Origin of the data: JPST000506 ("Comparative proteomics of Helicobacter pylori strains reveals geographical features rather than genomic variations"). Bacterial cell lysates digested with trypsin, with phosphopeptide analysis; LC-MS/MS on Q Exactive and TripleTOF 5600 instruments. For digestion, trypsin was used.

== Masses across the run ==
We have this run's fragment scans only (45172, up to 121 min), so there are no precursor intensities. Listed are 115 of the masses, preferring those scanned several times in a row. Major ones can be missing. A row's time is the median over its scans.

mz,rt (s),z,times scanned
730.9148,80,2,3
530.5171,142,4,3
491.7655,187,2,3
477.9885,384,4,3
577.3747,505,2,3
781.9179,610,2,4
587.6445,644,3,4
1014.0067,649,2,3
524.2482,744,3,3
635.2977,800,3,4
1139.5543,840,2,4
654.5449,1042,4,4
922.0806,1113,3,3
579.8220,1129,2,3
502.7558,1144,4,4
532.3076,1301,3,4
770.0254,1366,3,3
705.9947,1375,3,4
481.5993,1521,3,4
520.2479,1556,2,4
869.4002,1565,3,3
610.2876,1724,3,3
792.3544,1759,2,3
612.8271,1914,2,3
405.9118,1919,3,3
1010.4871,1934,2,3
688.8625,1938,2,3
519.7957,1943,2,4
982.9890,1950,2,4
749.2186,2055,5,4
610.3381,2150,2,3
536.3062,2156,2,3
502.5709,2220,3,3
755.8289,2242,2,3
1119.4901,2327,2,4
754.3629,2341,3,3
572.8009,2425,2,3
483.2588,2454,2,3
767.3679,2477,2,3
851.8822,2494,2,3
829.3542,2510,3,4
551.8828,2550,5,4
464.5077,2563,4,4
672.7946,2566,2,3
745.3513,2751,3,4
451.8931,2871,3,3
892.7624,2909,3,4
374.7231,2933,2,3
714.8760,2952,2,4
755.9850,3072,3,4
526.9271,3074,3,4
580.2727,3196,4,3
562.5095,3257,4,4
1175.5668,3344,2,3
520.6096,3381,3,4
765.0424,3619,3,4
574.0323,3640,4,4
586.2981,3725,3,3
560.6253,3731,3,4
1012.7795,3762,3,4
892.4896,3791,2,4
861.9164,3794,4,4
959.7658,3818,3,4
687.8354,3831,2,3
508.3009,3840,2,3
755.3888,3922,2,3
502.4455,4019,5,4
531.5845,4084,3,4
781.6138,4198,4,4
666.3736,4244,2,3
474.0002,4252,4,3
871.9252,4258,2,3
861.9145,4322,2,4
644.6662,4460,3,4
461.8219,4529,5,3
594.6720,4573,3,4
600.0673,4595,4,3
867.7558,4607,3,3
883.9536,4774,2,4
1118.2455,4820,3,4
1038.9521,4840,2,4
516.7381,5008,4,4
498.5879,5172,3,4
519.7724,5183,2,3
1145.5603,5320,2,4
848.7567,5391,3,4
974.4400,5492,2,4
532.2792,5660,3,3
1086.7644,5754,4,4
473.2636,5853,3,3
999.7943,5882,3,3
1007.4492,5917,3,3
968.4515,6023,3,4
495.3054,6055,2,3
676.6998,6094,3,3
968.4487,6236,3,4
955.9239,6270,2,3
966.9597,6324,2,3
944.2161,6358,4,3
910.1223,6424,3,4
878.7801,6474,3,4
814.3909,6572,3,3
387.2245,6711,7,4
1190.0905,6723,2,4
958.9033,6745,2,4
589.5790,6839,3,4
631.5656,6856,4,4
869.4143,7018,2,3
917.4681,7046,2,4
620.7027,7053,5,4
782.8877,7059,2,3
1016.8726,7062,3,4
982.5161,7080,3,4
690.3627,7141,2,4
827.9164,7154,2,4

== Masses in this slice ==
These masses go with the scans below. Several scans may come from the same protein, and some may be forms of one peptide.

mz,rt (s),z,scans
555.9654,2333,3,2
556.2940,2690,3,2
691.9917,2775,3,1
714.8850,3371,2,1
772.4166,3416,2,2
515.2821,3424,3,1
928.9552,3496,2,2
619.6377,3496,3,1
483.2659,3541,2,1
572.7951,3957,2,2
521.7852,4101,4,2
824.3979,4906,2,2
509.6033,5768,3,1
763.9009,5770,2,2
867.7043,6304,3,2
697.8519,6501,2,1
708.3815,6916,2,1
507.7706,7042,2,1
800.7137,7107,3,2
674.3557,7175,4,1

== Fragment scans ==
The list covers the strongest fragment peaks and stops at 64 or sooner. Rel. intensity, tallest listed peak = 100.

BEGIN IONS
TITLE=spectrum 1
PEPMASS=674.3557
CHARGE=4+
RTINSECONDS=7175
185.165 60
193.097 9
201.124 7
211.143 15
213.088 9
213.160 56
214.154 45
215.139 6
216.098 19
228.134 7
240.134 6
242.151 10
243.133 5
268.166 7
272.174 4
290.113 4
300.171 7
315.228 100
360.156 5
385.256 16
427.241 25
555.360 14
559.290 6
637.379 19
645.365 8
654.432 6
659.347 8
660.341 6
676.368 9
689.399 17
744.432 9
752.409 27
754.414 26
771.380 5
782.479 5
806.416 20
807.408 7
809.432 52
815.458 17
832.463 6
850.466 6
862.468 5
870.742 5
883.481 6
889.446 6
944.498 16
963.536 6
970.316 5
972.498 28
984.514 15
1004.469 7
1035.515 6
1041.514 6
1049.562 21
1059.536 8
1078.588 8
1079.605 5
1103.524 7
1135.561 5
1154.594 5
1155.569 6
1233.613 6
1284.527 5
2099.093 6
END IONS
Assigned peaks: {"y(3)": 385.256, "b(4)": 427.241, "b(6)": 637.379, "y(10) 2+": 676.368, "b(7)": 752.409, "y(12) 2+": 754.414, "b(8)": 809.432, "y(6)-NH3": 850.466, "a(9)": 944.498, "y(7)-NH3": 963.536, "b(9)": 972.498, "b(10)-H2O": 1041.514, "b(10)": 1059.536, "b(20) 2+": 1155.569}
Putative IDs:
- GNVRPIN(+0.98)GYSQGVELELYYRPIR, 0.90

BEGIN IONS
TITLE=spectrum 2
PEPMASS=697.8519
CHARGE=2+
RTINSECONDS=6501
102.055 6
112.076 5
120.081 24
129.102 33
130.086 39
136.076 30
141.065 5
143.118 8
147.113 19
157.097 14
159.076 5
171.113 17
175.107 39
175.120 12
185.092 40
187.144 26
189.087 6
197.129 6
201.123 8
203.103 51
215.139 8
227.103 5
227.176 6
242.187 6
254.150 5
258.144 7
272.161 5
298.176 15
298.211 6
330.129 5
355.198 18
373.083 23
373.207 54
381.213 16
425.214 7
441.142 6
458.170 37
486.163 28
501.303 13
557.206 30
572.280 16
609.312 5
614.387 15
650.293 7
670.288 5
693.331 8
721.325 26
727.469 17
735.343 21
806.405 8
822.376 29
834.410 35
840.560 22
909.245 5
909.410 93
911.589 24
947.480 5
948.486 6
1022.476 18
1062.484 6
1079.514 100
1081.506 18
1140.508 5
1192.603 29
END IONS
Assigned peaks: {"imm. F": 120.081, "imm. Y": 136.076, "internal IG-CO": 143.118, "internal IG": 171.113, "a(2)": 175.107, "y(1)": 175.120, "b(2)-H2O": 185.092, "internal TI-CO": 187.144, "internal TI-H2O": 197.129, "internal IS": 201.123, "b(2)": 203.103, "internal TI": 215.139, "internal TIG-H2O": 254.150, "internal GIS": 258.144, "internal TIG": 272.161, "b(3)-H2O": 298.176, "b(4)-H2O": 355.198, "b(4)": 373.207, "y(3)": 425.214, "y(4)": 572.280, "y(5)": 735.343, "y(6)": 822.376, "y(7)": 909.410, "y(9)-NH3": 1062.484, "y(9)": 1079.514, "y(10)": 1192.603}
Putative IDs:
- TTIGISSYFYSR, 0.99
Further peaks fit a co-eluting peptide: RNDTYALISEDAEEVYAK, charge 3, m/z 696.34; its peaks: y(1) 147.113, y(3) 381.213, b(6) 721.325, b(7) 834.410, y(10) 1140.508

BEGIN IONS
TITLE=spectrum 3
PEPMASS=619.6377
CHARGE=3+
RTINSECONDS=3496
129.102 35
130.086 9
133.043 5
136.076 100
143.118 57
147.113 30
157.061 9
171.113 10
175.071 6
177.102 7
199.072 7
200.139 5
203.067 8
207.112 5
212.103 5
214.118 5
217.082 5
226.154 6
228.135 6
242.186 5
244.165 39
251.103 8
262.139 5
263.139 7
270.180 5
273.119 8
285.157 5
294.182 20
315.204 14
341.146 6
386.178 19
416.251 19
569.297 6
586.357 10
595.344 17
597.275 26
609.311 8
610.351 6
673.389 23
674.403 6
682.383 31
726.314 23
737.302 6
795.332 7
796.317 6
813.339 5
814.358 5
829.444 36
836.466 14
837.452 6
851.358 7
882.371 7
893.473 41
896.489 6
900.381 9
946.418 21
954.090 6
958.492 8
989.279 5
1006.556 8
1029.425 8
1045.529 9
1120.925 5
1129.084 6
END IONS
Assigned peaks: {"y(1)-H2O": 129.102, "y(1)-NH3": 130.086, "imm. Y": 136.076, "internal LG-CO": 143.118, "y(1)": 147.113, "internal LG": 171.113, "a(2)": 175.071, "internal QV-CO": 200.139, "b(2)": 203.067, "internal VN": 214.118, "y(2)-H2O": 226.154, "internal QV": 228.135, "y(2)": 244.165, "internal YS": 251.103, "internal SGQ": 273.119, "internal GQV": 285.157, "y(3)": 315.204, "y(4)": 416.251, "y(6)": 586.357, "y(7)": 673.389, "b(8)": 851.358, "y(9)": 893.473, "y(10)": 1006.556}
Putative IDs:
- SDYSGQVNLGYSGITAPK, 0.99

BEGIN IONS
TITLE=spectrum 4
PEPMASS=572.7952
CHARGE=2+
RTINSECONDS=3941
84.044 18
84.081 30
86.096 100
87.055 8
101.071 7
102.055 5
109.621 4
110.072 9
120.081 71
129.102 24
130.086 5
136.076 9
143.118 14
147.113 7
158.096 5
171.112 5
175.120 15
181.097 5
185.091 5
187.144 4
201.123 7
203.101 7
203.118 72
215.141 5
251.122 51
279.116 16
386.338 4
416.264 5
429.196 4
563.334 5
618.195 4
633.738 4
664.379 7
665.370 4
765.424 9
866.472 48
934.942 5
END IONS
Assigned peaks: {"imm. Q-NH3": 84.044, "imm. L/I": 86.096, "imm. Q": 101.071, "imm. F": 120.081, "y(1)": 175.120, "internal TT-H2O": 185.091, "internal TT": 203.101, "a(2)": 251.122, "b(2)": 279.116, "y(3)": 416.264, "y(4)": 563.334, "y(5)": 664.379, "y(6)": 765.424, "y(7)": 866.472}
Putative IDs:
- FMTTTFLQR, 0.99

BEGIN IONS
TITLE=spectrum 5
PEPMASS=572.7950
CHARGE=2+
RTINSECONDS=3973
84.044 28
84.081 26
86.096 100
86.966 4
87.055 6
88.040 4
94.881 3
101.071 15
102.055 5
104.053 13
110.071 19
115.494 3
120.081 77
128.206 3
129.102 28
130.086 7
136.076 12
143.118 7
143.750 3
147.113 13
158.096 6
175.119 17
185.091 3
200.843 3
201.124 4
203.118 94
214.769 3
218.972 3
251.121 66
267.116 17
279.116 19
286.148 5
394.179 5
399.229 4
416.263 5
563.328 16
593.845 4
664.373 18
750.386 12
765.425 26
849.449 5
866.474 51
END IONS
The same precursor as scan 4. The peaks in common include scan 4's b(2), y(1), y(3), y(4), y(5), y(6) and y(7).
Assigned peaks: {"imm. Q-NH3": 84.044, "imm. L/I": 86.096, "imm. Q": 101.071, "imm. M": 104.053, "imm. F": 120.081, "y(1)": 175.119, "a(2)": 251.121, "b(2)": 279.116, "y(2)-NH3": 286.148, "y(3)-NH3": 399.229, "y(3)": 416.263, "y(4)": 563.328, "y(5)": 664.373, "y(6)": 765.425, "y(7)-NH3": 849.449, "y(7)": 866.474}
Putative IDs:
- FMTTTFLQR, 0.99

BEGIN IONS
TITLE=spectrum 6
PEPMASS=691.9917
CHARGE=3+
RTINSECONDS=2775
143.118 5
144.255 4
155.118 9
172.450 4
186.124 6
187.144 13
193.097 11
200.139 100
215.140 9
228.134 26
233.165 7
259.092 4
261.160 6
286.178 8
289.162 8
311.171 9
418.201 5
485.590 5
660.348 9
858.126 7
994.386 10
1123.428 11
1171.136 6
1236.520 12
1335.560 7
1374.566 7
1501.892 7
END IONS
Assigned peaks: -
Putative IDs: no reliable match

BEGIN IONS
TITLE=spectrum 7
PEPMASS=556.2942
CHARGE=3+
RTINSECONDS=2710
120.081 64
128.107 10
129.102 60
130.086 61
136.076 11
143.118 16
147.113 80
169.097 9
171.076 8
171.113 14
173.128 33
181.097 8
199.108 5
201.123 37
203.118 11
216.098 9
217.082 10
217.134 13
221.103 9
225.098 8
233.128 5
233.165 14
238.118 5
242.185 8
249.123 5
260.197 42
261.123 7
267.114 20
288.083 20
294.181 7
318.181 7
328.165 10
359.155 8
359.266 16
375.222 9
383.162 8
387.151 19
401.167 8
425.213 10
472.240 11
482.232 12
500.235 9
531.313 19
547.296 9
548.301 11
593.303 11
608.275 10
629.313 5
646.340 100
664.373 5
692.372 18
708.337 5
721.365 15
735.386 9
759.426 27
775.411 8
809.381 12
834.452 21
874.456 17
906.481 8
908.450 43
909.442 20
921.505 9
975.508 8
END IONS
Assigned peaks: {"y(1)-H2O": 129.102, "y(1)-NH3": 130.086, "y(1)": 147.113, "a(2)": 173.128, "b(2)": 201.123, "internal TD": 217.082, "internal SH": 225.098, "y(2)-H2O": 242.185, "y(2)": 260.197, "internal N(+0.98)GD": 288.083, "y(3)": 359.266, "internal N(+0.98)GDV": 387.151, "internal DLN(+0.98)G": 401.167, "b(4)": 425.213, "b(5)": 482.232, "y(5)": 531.313, "y(6)-NH3": 629.313, "y(6)": 646.340, "a(7)": 664.373, "b(7)": 692.372, "y(7)": 759.426, "b(8)-H2O": 775.411, "y(8)": 874.456, "b(9)": 908.450, "y(9)": 975.508}
Putative IDs:
- VTSHGPLTDLN(+0.98)GDVLK, 0.99

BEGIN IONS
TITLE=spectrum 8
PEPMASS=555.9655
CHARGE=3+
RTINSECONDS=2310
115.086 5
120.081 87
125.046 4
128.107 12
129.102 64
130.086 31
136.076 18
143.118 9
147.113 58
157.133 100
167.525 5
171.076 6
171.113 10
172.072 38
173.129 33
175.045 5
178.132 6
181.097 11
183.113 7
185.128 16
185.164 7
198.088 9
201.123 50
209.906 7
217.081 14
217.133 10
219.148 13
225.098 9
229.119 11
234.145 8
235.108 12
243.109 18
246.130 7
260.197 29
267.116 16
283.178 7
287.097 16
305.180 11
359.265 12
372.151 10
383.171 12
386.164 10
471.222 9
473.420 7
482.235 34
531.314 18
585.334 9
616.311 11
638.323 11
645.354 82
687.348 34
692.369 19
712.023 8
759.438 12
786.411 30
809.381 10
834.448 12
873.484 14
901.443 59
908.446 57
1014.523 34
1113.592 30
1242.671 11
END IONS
Against scan 7, this peptide measures about 0.99 Da lighter. Shared peaks include scan 7's b(2), b(5), b(7), b(9), y(1), y(2), y(3) and y(5). Shifted by that mass: that scan's y(6) to 645.354.
Assigned peaks: {"y(1)-H2O": 129.102, "y(1)-NH3": 130.086, "y(1)": 147.113, "a(2)": 173.129, "b(2)-H2O": 183.113, "b(2)": 201.123, "y(2)": 260.197, "internal NGD": 287.097, "y(3)": 359.265, "internal NGDV": 386.164, "b(5)": 482.235, "y(5)": 531.314, "y(6)": 645.354, "b(7)": 692.369, "b(9)": 908.446}
Putative IDs:
- VTSHGPLTDLNGDVLK, 0.99

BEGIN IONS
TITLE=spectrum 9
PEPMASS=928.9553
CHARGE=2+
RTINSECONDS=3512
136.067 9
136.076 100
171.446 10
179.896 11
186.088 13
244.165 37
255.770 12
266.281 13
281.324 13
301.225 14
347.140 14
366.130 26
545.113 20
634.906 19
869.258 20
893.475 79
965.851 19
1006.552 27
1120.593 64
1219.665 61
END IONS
Same neutral mass as scan 3, at another charge and at about the same time. Recurring here: scan 3's y(2), y(9) and y(10).
Assigned peaks: {"imm. Y": 136.076, "internal GQ": 186.088, "y(2)": 244.165, "b(3)": 366.130, "y(9)": 893.475, "y(10)": 1006.552, "y(11)": 1120.593, "y(12)": 1219.665}
Putative IDs:
- SDYSGQVNLGYSGITAPK, 0.90

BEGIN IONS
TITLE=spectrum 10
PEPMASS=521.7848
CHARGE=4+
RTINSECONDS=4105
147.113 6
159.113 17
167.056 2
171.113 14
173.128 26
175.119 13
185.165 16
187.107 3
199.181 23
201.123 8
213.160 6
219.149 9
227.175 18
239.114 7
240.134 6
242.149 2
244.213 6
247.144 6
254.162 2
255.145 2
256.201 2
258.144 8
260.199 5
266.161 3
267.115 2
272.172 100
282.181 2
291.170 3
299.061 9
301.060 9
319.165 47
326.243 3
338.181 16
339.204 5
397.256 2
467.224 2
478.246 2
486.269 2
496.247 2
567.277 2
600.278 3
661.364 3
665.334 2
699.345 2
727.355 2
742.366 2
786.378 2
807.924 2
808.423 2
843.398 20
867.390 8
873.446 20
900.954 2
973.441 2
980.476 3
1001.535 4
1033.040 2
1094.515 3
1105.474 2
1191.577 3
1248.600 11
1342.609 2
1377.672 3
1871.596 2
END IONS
Assigned peaks: {"y(1)": 147.113, "b(2)": 171.113, "a(3)": 256.201, "y(2)": 260.199, "y(3)": 397.256, "y(5)": 661.364, "y(13) 2+": 807.924, "y(13) 2+ iso1": 808.423, "y(7)": 873.446, "y(15) 2+": 900.954, "y(8)": 1001.535}
Putative IDs:
- LGLSVFVETHKPDYTHLK, 0.90
Further peaks fit a co-eluting peptide: SLGSVFDYR, charge 2, m/z 522.26; its peaks: y(1) 175.119, b(2) 201.123, b(3) 258.144, y(2) 338.181, y(4) 600.278, y(5) 699.345, y(6) 786.378, y(7) 843.398

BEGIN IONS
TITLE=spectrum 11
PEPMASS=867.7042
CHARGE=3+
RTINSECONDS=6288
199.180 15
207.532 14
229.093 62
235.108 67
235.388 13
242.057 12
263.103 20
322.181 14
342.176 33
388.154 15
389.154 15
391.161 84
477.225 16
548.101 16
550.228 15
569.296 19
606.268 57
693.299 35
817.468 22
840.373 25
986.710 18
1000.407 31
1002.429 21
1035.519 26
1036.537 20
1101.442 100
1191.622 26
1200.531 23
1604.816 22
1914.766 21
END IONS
Assigned peaks: {"a(2)": 235.108, "b(2)": 263.103, "y(3)-NH3": 389.154, "b(3)": 391.161, "y(4)": 477.225, "y(5)": 606.268, "y(6)": 693.299, "y(7)": 840.373, "y(8)": 1000.407, "y(9)": 1101.442, "y(10)": 1200.531}
Putative IDs:
- DFQVSSSYNSANTVTC(+57.02)FSEAAC(+57.02)R, 0.90

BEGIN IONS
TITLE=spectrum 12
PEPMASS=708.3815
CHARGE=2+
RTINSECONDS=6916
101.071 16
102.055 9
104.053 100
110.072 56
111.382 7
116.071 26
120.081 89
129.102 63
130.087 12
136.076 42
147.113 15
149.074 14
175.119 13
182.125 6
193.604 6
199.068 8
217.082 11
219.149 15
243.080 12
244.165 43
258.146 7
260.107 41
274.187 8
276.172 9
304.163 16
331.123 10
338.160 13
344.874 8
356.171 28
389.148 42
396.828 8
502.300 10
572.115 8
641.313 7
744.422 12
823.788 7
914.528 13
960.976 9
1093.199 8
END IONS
Assigned peaks: {"imm. Q": 101.071, "imm. E": 102.055, "imm. M": 104.053, "y(1)-H2O": 129.102, "y(1)-NH3": 130.087, "y(1)": 147.113, "b(2)-NH3": 243.080, "y(2)-NH3": 258.146, "b(2)": 260.107, "b(3)": 389.148, "y(4)": 502.300, "y(6)": 744.422, "y(8)": 914.528}
Putative IDs:
- MQEIGILENLQK, 0.99

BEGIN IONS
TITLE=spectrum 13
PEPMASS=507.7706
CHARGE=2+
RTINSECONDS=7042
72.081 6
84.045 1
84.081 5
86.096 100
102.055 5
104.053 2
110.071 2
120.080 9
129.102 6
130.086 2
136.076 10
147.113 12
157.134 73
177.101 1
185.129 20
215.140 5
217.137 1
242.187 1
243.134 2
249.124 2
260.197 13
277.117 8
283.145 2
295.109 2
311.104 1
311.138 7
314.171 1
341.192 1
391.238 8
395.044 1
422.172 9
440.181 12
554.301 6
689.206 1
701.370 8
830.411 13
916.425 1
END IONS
Assigned peaks: {"imm. E-H2O": 84.045, "imm. K-NH3": 84.081, "imm. L/I": 86.096, "imm. E": 102.055, "imm. M": 104.053, "imm. F": 120.080, "y(1)-H2O": 129.102, "y(1)-NH3": 130.086, "imm. Y": 136.076, "y(1)": 147.113, "a(2)": 157.134, "b(2)": 185.129, "internal LE-CO": 215.140, "y(2)-H2O": 242.187, "internal LE": 243.134, "internal EF-CO": 249.124, "y(2)": 260.197, "internal EF": 277.117, "internal FY-CO": 283.145, "internal YM": 295.109, "internal FY": 311.138, "b(3)": 314.171, "y(3)": 391.238, "internal EFY-H2O": 422.172, "internal EFY": 440.181, "y(4)": 554.301, "y(5)": 701.370, "y(6)": 830.411}
Putative IDs:
- ALEFYMLK, 0.99

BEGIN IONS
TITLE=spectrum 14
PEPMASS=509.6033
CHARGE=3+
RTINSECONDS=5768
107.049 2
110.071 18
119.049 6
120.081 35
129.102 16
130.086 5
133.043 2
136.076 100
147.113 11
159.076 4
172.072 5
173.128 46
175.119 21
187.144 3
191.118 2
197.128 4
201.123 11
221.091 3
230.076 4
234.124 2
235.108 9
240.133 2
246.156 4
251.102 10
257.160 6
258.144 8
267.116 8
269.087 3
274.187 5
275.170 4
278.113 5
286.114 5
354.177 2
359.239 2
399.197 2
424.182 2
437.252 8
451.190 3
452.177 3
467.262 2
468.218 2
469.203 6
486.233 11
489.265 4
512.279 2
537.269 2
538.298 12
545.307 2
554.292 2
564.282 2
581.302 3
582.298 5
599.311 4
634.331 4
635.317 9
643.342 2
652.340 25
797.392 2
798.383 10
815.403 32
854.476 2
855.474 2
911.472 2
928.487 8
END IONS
Assigned peaks: {"imm. Y": 136.076, "internal GN": 172.072, "a(2)": 173.128, "y(1)": 175.119, "b(2)": 201.123, "b(3)-H2O": 240.133, "y(2)-NH3": 257.160, "b(3)": 258.144, "y(2)": 274.187, "internal YN": 278.113, "internal GNN": 286.114, "b(4)-H2O": 354.177, "y(6)-H2O 2+": 399.197, "y(3)": 437.252, "b(5)-H2O": 468.218, "b(5)-NH3": 469.203, "b(5)": 486.233, "y(8)-H2O 2+": 512.279, "y(4)": 538.298, "b(6)-H2O": 581.302, "b(6)": 599.311, "y(5)-H2O": 634.331, "y(5)-NH3": 635.317, "y(5)": 652.340, "y(6)-H2O": 797.392, "y(6)-NH3": 798.383, "y(6)": 815.403, "y(7)": 928.487}
Putative IDs:
- SLGNNLLYNTYVR, 0.99

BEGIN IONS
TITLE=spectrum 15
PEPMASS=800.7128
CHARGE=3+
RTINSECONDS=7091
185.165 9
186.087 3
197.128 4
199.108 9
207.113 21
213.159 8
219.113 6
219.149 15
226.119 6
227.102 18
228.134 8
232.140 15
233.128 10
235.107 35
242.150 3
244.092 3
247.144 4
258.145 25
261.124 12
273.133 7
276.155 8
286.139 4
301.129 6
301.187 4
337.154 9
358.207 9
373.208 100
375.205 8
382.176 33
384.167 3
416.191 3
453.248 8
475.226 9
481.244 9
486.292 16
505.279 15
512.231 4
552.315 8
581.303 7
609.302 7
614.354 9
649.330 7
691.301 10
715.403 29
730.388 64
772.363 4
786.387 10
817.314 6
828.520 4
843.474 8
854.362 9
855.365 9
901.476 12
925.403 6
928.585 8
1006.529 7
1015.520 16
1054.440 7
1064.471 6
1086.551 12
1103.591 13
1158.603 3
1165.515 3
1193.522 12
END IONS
Assigned peaks: {"internal NA": 186.087, "internal PE-CO": 199.108, "a(2)": 207.113, "internal AF": 219.113, "internal FV-CO": 219.149, "internal PE": 227.102, "internal VQ": 228.134, "b(2)": 235.107, "internal QI": 242.150, "internal NE": 244.092, "internal FV": 247.144, "y(2)-H2O": 258.145, "internal NW-CO": 273.133, "y(2)": 276.155, "internal NW": 301.129, "y(6) 2+": 358.207, "y(3)": 373.208, "internal FVQ": 375.205, "b(3)": 382.176, "internal WTQ": 416.191, "a(4)": 453.248, "b(4)": 481.244, "y(4)": 486.292, "b(5)": 609.302, "y(5)": 614.354, "y(6)": 715.403, "b(6)": 772.363, "y(7)": 901.476, "y(8)": 1015.520, "y(9)": 1086.551}
Putative IDs:
- YAFVQYNNENAANWTQIPEK, 0.99

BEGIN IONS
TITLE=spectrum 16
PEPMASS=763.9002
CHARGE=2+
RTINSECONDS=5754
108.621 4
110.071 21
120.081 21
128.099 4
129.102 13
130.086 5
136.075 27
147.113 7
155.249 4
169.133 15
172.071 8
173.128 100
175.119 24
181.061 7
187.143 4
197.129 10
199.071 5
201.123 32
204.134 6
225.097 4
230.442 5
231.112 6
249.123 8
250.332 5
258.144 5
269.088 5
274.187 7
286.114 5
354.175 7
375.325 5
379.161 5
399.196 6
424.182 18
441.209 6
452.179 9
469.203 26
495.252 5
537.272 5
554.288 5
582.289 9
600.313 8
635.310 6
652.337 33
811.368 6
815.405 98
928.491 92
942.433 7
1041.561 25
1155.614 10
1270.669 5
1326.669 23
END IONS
Same neutral mass as scan 14, in a different charge state and at about the same time. Shared peaks include that scan's b(2), b(3), y(1), y(2), y(5), y(6) and y(7).
Assigned peaks: {"imm. Y": 136.075, "internal GN": 172.071, "a(2)": 173.128, "y(1)": 175.119, "b(2)": 201.123, "b(3)": 258.144, "y(2)": 274.187, "internal GNN": 286.114, "b(4)-H2O": 354.175, "internal YNT": 379.161, "y(6)-H2O 2+": 399.196, "b(5)-NH3": 469.203, "b(6)-NH3": 582.289, "y(5)-NH3": 635.310, "y(5)": 652.337, "y(6)": 815.405, "y(7)": 928.491, "y(8)": 1041.561, "y(9)": 1155.614, "y(11)": 1326.669}
Putative IDs:
- SLGNNLLYNTYVR, 0.99

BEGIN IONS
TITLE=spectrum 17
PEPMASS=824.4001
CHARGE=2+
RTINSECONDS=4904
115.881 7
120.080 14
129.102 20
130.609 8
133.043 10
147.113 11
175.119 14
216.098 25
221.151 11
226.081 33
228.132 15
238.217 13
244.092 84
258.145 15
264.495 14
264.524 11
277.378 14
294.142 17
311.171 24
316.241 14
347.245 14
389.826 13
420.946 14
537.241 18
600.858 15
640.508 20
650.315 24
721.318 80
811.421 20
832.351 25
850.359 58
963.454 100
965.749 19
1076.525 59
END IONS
Assigned peaks: {"y(1)-H2O": 129.102, "imm. C(cam)": 133.043, "y(1)": 147.113, "a(2)": 216.098, "b(2)-H2O": 226.081, "internal NL": 228.132, "b(2)": 244.092, "y(2)-H2O": 258.145, "y(6)": 721.318, "y(7)-H2O": 832.351, "y(7)": 850.359, "y(8)": 963.454, "y(9)": 1076.525}
Putative IDs:
- ENLNTIIEGDC(+57.02)LEK, 0.90

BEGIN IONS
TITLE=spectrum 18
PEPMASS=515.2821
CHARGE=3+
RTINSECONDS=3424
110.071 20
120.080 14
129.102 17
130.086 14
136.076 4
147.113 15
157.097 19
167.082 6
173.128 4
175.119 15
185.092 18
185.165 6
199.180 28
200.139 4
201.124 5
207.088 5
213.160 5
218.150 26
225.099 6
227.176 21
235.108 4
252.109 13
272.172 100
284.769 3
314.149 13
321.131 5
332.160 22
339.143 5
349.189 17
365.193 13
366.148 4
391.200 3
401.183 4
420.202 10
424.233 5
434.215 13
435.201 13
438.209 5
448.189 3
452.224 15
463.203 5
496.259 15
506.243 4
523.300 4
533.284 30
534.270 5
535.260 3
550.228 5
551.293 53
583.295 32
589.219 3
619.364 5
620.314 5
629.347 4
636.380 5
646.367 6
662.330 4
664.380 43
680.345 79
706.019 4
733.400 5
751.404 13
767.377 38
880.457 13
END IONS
Assigned peaks: {"imm. H": 110.071, "imm. F": 120.080, "y(1)-H2O": 129.102, "y(1)-NH3": 130.086, "y(1)": 147.113, "internal SP-CO": 157.097, "internal SP-H2O": 167.082, "internal SP": 185.092, "internal VL-CO": 185.165, "internal LL-CO": 199.180, "a(2)": 200.139, "y(2)-NH3": 201.124, "internal HS-H2O": 207.088, "internal VL": 213.160, "y(2)": 218.150, "internal HS": 225.099, "internal LL": 227.176, "internal SF": 235.108, "internal NH": 252.109, "internal NHS-H2O": 321.131, "y(3)-NH3": 332.160, "internal NHS": 339.143, "y(3)": 349.189, "b(3)": 365.193, "internal SFM": 366.148, "b(8)-NH3 2+": 424.233, "b(4)-H2O": 434.215, "b(4)-NH3": 435.201, "internal NHSV": 438.209, "b(4)": 452.224, "internal PSFM": 463.203, "y(4)": 496.259, "a(5)": 523.300, "b(5)-H2O": 533.284, "b(5)-NH3": 534.270, "b(5)": 551.293, "y(5)": 583.295, "a(6)": 636.380, "b(6)-H2O": 646.367, "y(6)-H2O": 662.330, "b(6)": 664.380, "y(6)": 680.345, "y(7)": 767.377, "y(8)": 880.457}
Putative IDs:
- INHSVLLSPSFMAK, 0.99

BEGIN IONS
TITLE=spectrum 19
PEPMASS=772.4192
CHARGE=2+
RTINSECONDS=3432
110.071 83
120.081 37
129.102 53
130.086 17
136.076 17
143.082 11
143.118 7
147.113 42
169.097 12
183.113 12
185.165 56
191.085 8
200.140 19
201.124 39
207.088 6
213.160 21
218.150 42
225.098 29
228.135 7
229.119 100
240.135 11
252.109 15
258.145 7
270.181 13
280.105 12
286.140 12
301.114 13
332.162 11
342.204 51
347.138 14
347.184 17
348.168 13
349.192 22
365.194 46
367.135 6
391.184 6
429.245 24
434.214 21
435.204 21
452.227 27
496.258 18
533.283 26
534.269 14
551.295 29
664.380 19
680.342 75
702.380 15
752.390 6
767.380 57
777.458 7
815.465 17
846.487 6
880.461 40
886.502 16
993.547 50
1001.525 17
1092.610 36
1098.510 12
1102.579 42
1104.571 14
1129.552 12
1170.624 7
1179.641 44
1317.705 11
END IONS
Same neutral mass as scan 18, in a different charge state and at about the same time. The peaks in common include scan 18's b(6), y(1), y(2), y(3), y(4), y(6), y(7) and y(8).
Assigned peaks: {"imm. H": 110.071, "imm. F": 120.081, "y(1)-H2O": 129.102, "y(1)-NH3": 130.086, "y(1)": 147.113, "internal VL-CO": 185.165, "a(2)": 200.140, "y(2)-NH3": 201.124, "internal HS-H2O": 207.088, "internal VL": 213.160, "y(2)": 218.150, "internal HS": 225.098, "b(2)": 228.135, "internal NH": 252.109, "y(3)-NH3": 332.162, "b(3)-H2O": 347.184, "b(3)-NH3": 348.168, "y(3)": 349.192, "b(3)": 365.194, "b(4)-H2O": 434.214, "b(4)-NH3": 435.204, "b(4)": 452.227, "y(4)": 496.258, "b(5)-H2O": 533.283, "b(5)-NH3": 534.269, "b(5)": 551.295, "b(6)": 664.380, "y(6)": 680.342, "y(7)": 767.380, "b(7)": 777.458, "b(8)-H2O": 846.487, "y(8)": 880.461, "y(9)": 993.547, "y(10)": 1092.610, "y(11)": 1179.641}
Putative IDs:
- INHSVLLSPSFMAK, 0.99

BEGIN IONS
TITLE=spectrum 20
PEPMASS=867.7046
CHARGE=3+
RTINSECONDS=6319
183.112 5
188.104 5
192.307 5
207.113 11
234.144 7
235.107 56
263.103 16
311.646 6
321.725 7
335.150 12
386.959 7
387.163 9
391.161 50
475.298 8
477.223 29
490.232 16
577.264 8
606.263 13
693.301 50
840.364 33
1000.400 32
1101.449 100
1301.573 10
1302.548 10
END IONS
The same precursor as scan 11. Shared peaks include that scan's b(2), b(3), y(4), y(5), y(6), y(7), y(8) and y(9).
Assigned peaks: {"a(2)": 235.107, "b(2)": 263.103, "y(2)": 335.150, "internal NSAN": 387.163, "b(3)": 391.161, "y(4)": 477.223, "b(4)": 490.232, "b(5)": 577.264, "y(5)": 606.263, "y(6)": 693.301, "y(7)": 840.364, "y(8)": 1000.400, "y(9)": 1101.449, "y(11)": 1301.573}
Putative IDs:
- DFQVSSSYNSANTVTC(+57.02)FSEAAC(+57.02)R, 0.99

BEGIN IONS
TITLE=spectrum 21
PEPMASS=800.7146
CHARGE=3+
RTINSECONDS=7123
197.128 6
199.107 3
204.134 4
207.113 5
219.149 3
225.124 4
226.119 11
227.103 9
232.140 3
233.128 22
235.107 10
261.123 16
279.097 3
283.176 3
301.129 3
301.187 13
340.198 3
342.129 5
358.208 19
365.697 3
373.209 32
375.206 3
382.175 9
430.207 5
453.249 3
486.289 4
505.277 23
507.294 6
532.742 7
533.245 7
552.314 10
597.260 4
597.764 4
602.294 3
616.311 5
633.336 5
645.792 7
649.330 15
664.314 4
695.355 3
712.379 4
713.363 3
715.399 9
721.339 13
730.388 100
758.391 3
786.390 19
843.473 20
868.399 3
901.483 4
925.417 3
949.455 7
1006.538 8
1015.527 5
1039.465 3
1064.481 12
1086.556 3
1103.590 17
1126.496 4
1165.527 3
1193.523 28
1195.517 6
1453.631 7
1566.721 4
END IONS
Same precursor as scan 15. The peaks in common include scan 15's b(3), y(3), y(4), y(6), y(6) 2+, y(7), y(8) and y(9).
Assigned peaks: {"a(2)": 207.113, "b(2)": 235.107, "y(6) 2+": 358.208, "y(3)": 373.209, "b(3)": 382.175, "y(4)": 486.289, "y(6)": 715.399, "b(7)-H2O": 868.399, "y(7)": 901.483, "y(8)": 1015.527, "y(9)": 1086.556}
Putative IDs:
- YAFVQYNNENAANWTQIPEK, 0.90

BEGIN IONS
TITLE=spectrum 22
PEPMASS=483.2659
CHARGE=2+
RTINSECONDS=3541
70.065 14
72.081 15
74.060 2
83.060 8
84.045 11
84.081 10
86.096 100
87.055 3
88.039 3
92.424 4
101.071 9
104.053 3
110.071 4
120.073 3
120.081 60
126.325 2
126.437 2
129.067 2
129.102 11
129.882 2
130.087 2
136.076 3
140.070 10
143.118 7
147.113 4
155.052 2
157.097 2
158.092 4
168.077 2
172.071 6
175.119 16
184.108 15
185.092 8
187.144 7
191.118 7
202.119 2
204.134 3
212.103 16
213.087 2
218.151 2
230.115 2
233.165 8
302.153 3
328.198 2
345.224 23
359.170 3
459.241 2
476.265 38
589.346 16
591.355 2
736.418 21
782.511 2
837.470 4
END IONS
Assigned peaks: {"imm. T": 74.060, "imm. Q-NH3": 84.045, "imm. L/I": 86.096, "a(1)": 101.071, "imm. M": 104.053, "imm. F": 120.081, "y(1)-NH3": 158.092, "y(1)": 175.119, "a(2)": 202.119, "b(2)-H2O": 212.103, "b(2)-NH3": 213.087, "b(2)": 230.115, "internal IMG": 302.153, "y(3)-NH3": 328.198, "y(3)": 345.224, "b(3)-H2O": 359.170, "y(4)-NH3": 459.241, "y(4)": 476.265, "y(5)": 589.346, "y(6)": 736.418, "y(7)": 837.470}
Putative IDs:
- QTFIMGLR, 0.99

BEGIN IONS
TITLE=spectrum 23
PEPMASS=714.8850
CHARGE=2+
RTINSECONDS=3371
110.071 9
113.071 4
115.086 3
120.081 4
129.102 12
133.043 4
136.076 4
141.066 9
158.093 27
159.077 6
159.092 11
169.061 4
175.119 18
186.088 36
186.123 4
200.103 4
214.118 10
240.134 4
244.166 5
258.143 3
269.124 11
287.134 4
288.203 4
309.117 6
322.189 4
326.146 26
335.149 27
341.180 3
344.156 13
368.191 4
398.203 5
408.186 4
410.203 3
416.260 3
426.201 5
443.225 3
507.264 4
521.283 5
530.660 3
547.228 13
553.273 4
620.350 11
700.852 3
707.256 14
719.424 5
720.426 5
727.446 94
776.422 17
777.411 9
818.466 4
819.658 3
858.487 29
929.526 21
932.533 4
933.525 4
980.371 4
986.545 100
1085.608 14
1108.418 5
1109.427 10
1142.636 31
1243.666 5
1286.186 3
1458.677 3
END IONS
Assigned peaks: {"internal TG-H2O": 141.066, "a(2)": 158.093, "internal TG": 159.077, "b(2)-NH3": 169.061, "y(1)": 175.119, "b(2)": 186.088, "internal GVG": 214.118, "internal TGV-H2O": 240.134, "internal TGV": 258.143, "b(3)-H2O": 269.124, "b(3)": 287.134, "y(2)": 288.203, "b(4)-H2O": 326.146, "b(4)": 344.156, "y(3)": 416.260, "b(5)-NH3": 426.201, "b(5)": 443.225, "b(7)-H2O": 553.273, "y(6)": 727.446, "y(7)": 858.487, "y(8)": 929.526, "y(9)": 986.545, "y(10)": 1085.608, "y(11)": 1142.636, "y(12)": 1243.666}
Putative IDs:
- NATGVGAMPTIQIR, 0.99
Further peaks fit a co-eluting peptide: IAHQAVVVNVGASWC(+57.02)PDC(+57.02)R, charge 3, m/z 713.68; its peaks: b(3) 322.189, y(2) 335.149, b(5) 521.283, y(4) 547.228, b(6) 620.350, y(5) 707.256, b(7) 719.424, b(9) 932.533, y(7) 980.371

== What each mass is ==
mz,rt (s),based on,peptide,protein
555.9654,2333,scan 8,VTSHGPLTDLNGDVLK,TonB-dependent receptor family protein (A0A7K1NZE2)
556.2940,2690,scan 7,VTSHGPLTDLN(+0.98)GDVLK,TonB-dependent receptor family protein (A0A7K1NZE2)
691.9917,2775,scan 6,unlabelled,-
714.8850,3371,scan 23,NATGVGAMPTIQIR,TonB-dependent receptor family protein (A0A7K1NZE2)
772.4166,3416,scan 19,INHSVLLSPSFMAK,"Ribbon-helix-helix protein, CopG family (A0A1V3A560)"
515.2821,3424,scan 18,INHSVLLSPSFMAK,"Ribbon-helix-helix protein, CopG family (A0A1V3A560)"
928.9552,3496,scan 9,SDYSGQVNLGYSGITAPK,TonB-dependent receptor family protein (A0A7K1NZE2)
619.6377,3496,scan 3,SDYSGQVNLGYSGITAPK,TonB-dependent receptor family protein (A0A7K1NZE2)
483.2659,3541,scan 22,QTFIMGLR,TonB-dependent receptor family protein (A0A7K1NZE2)
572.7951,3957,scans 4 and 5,FMTTTFLQR,TonB-dependent receptor family protein (A0A7K1NZE2)
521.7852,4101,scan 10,LGLSVFVETHKPDYTHLK,Indole-3-glycerol phosphate synthase (A0AB36KDA6)
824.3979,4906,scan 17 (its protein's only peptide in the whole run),ENLNTIIEGDC(+57.02)LEK,Methyltransferase (A0AAE7AST5) (rests on one peptide)
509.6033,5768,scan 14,SLGNNLLYNTYVR,TonB-dependent receptor family protein (A0A7K1NZE2)
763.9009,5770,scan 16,SLGNNLLYNTYVR,TonB-dependent receptor family protein (A0A7K1NZE2)
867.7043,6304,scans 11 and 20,DFQVSSSYNSANTVTC(+57.02)FSEAAC(+57.02)R,TonB-dependent receptor family protein (A0A7K1NZE2)
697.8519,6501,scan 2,TTIGISSYFYSR,TonB-dependent receptor family protein (A0A7K1NZE2)
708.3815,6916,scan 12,MQEIGILENLQK,Indole-3-glycerol phosphate synthase (A0AB36KDA6)
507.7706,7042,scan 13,ALEFYMLK,"Ribbon-helix-helix protein, CopG family (A0A1V3A560)"
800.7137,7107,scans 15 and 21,YAFVQYNNENAANWTQIPEK,TonB-dependent receptor family protein (A0A7K1NZE2)
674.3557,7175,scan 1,GNVRPIN(+0.98)GYSQGVELELYYRPIR,TonB-dependent receptor family protein (A0A7K1NZE2)

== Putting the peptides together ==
- Scans 1, 2, 3, 4, 5, 7, 8, 9, 11, 14, 15, 16, 20, 21, 22 and 23: 10 peptides of TonB-dependent receptor family protein (F7218_02790, A0A7K1NZE2). These scans cover residues 40-57, 101-114, 224-236, 357-379, 430-446, 519-538, 640-662, 677-692 and 719-730 of its 841 residues.
- Scans 10 and 12: 2 peptides of Indole-3-glycerol phosphate synthase (B0X41_04150, A0AB36KDA6). These scans cover residues 1-12 and 144-161 of its 185 residues.
- Scans 13, 18 and 19: 2 peptides of Ribbon-helix-helix protein, CopG family (C2842_03190, A0A1V3A560). These scans cover residues 69-82 and 102-109 of its 111 residues.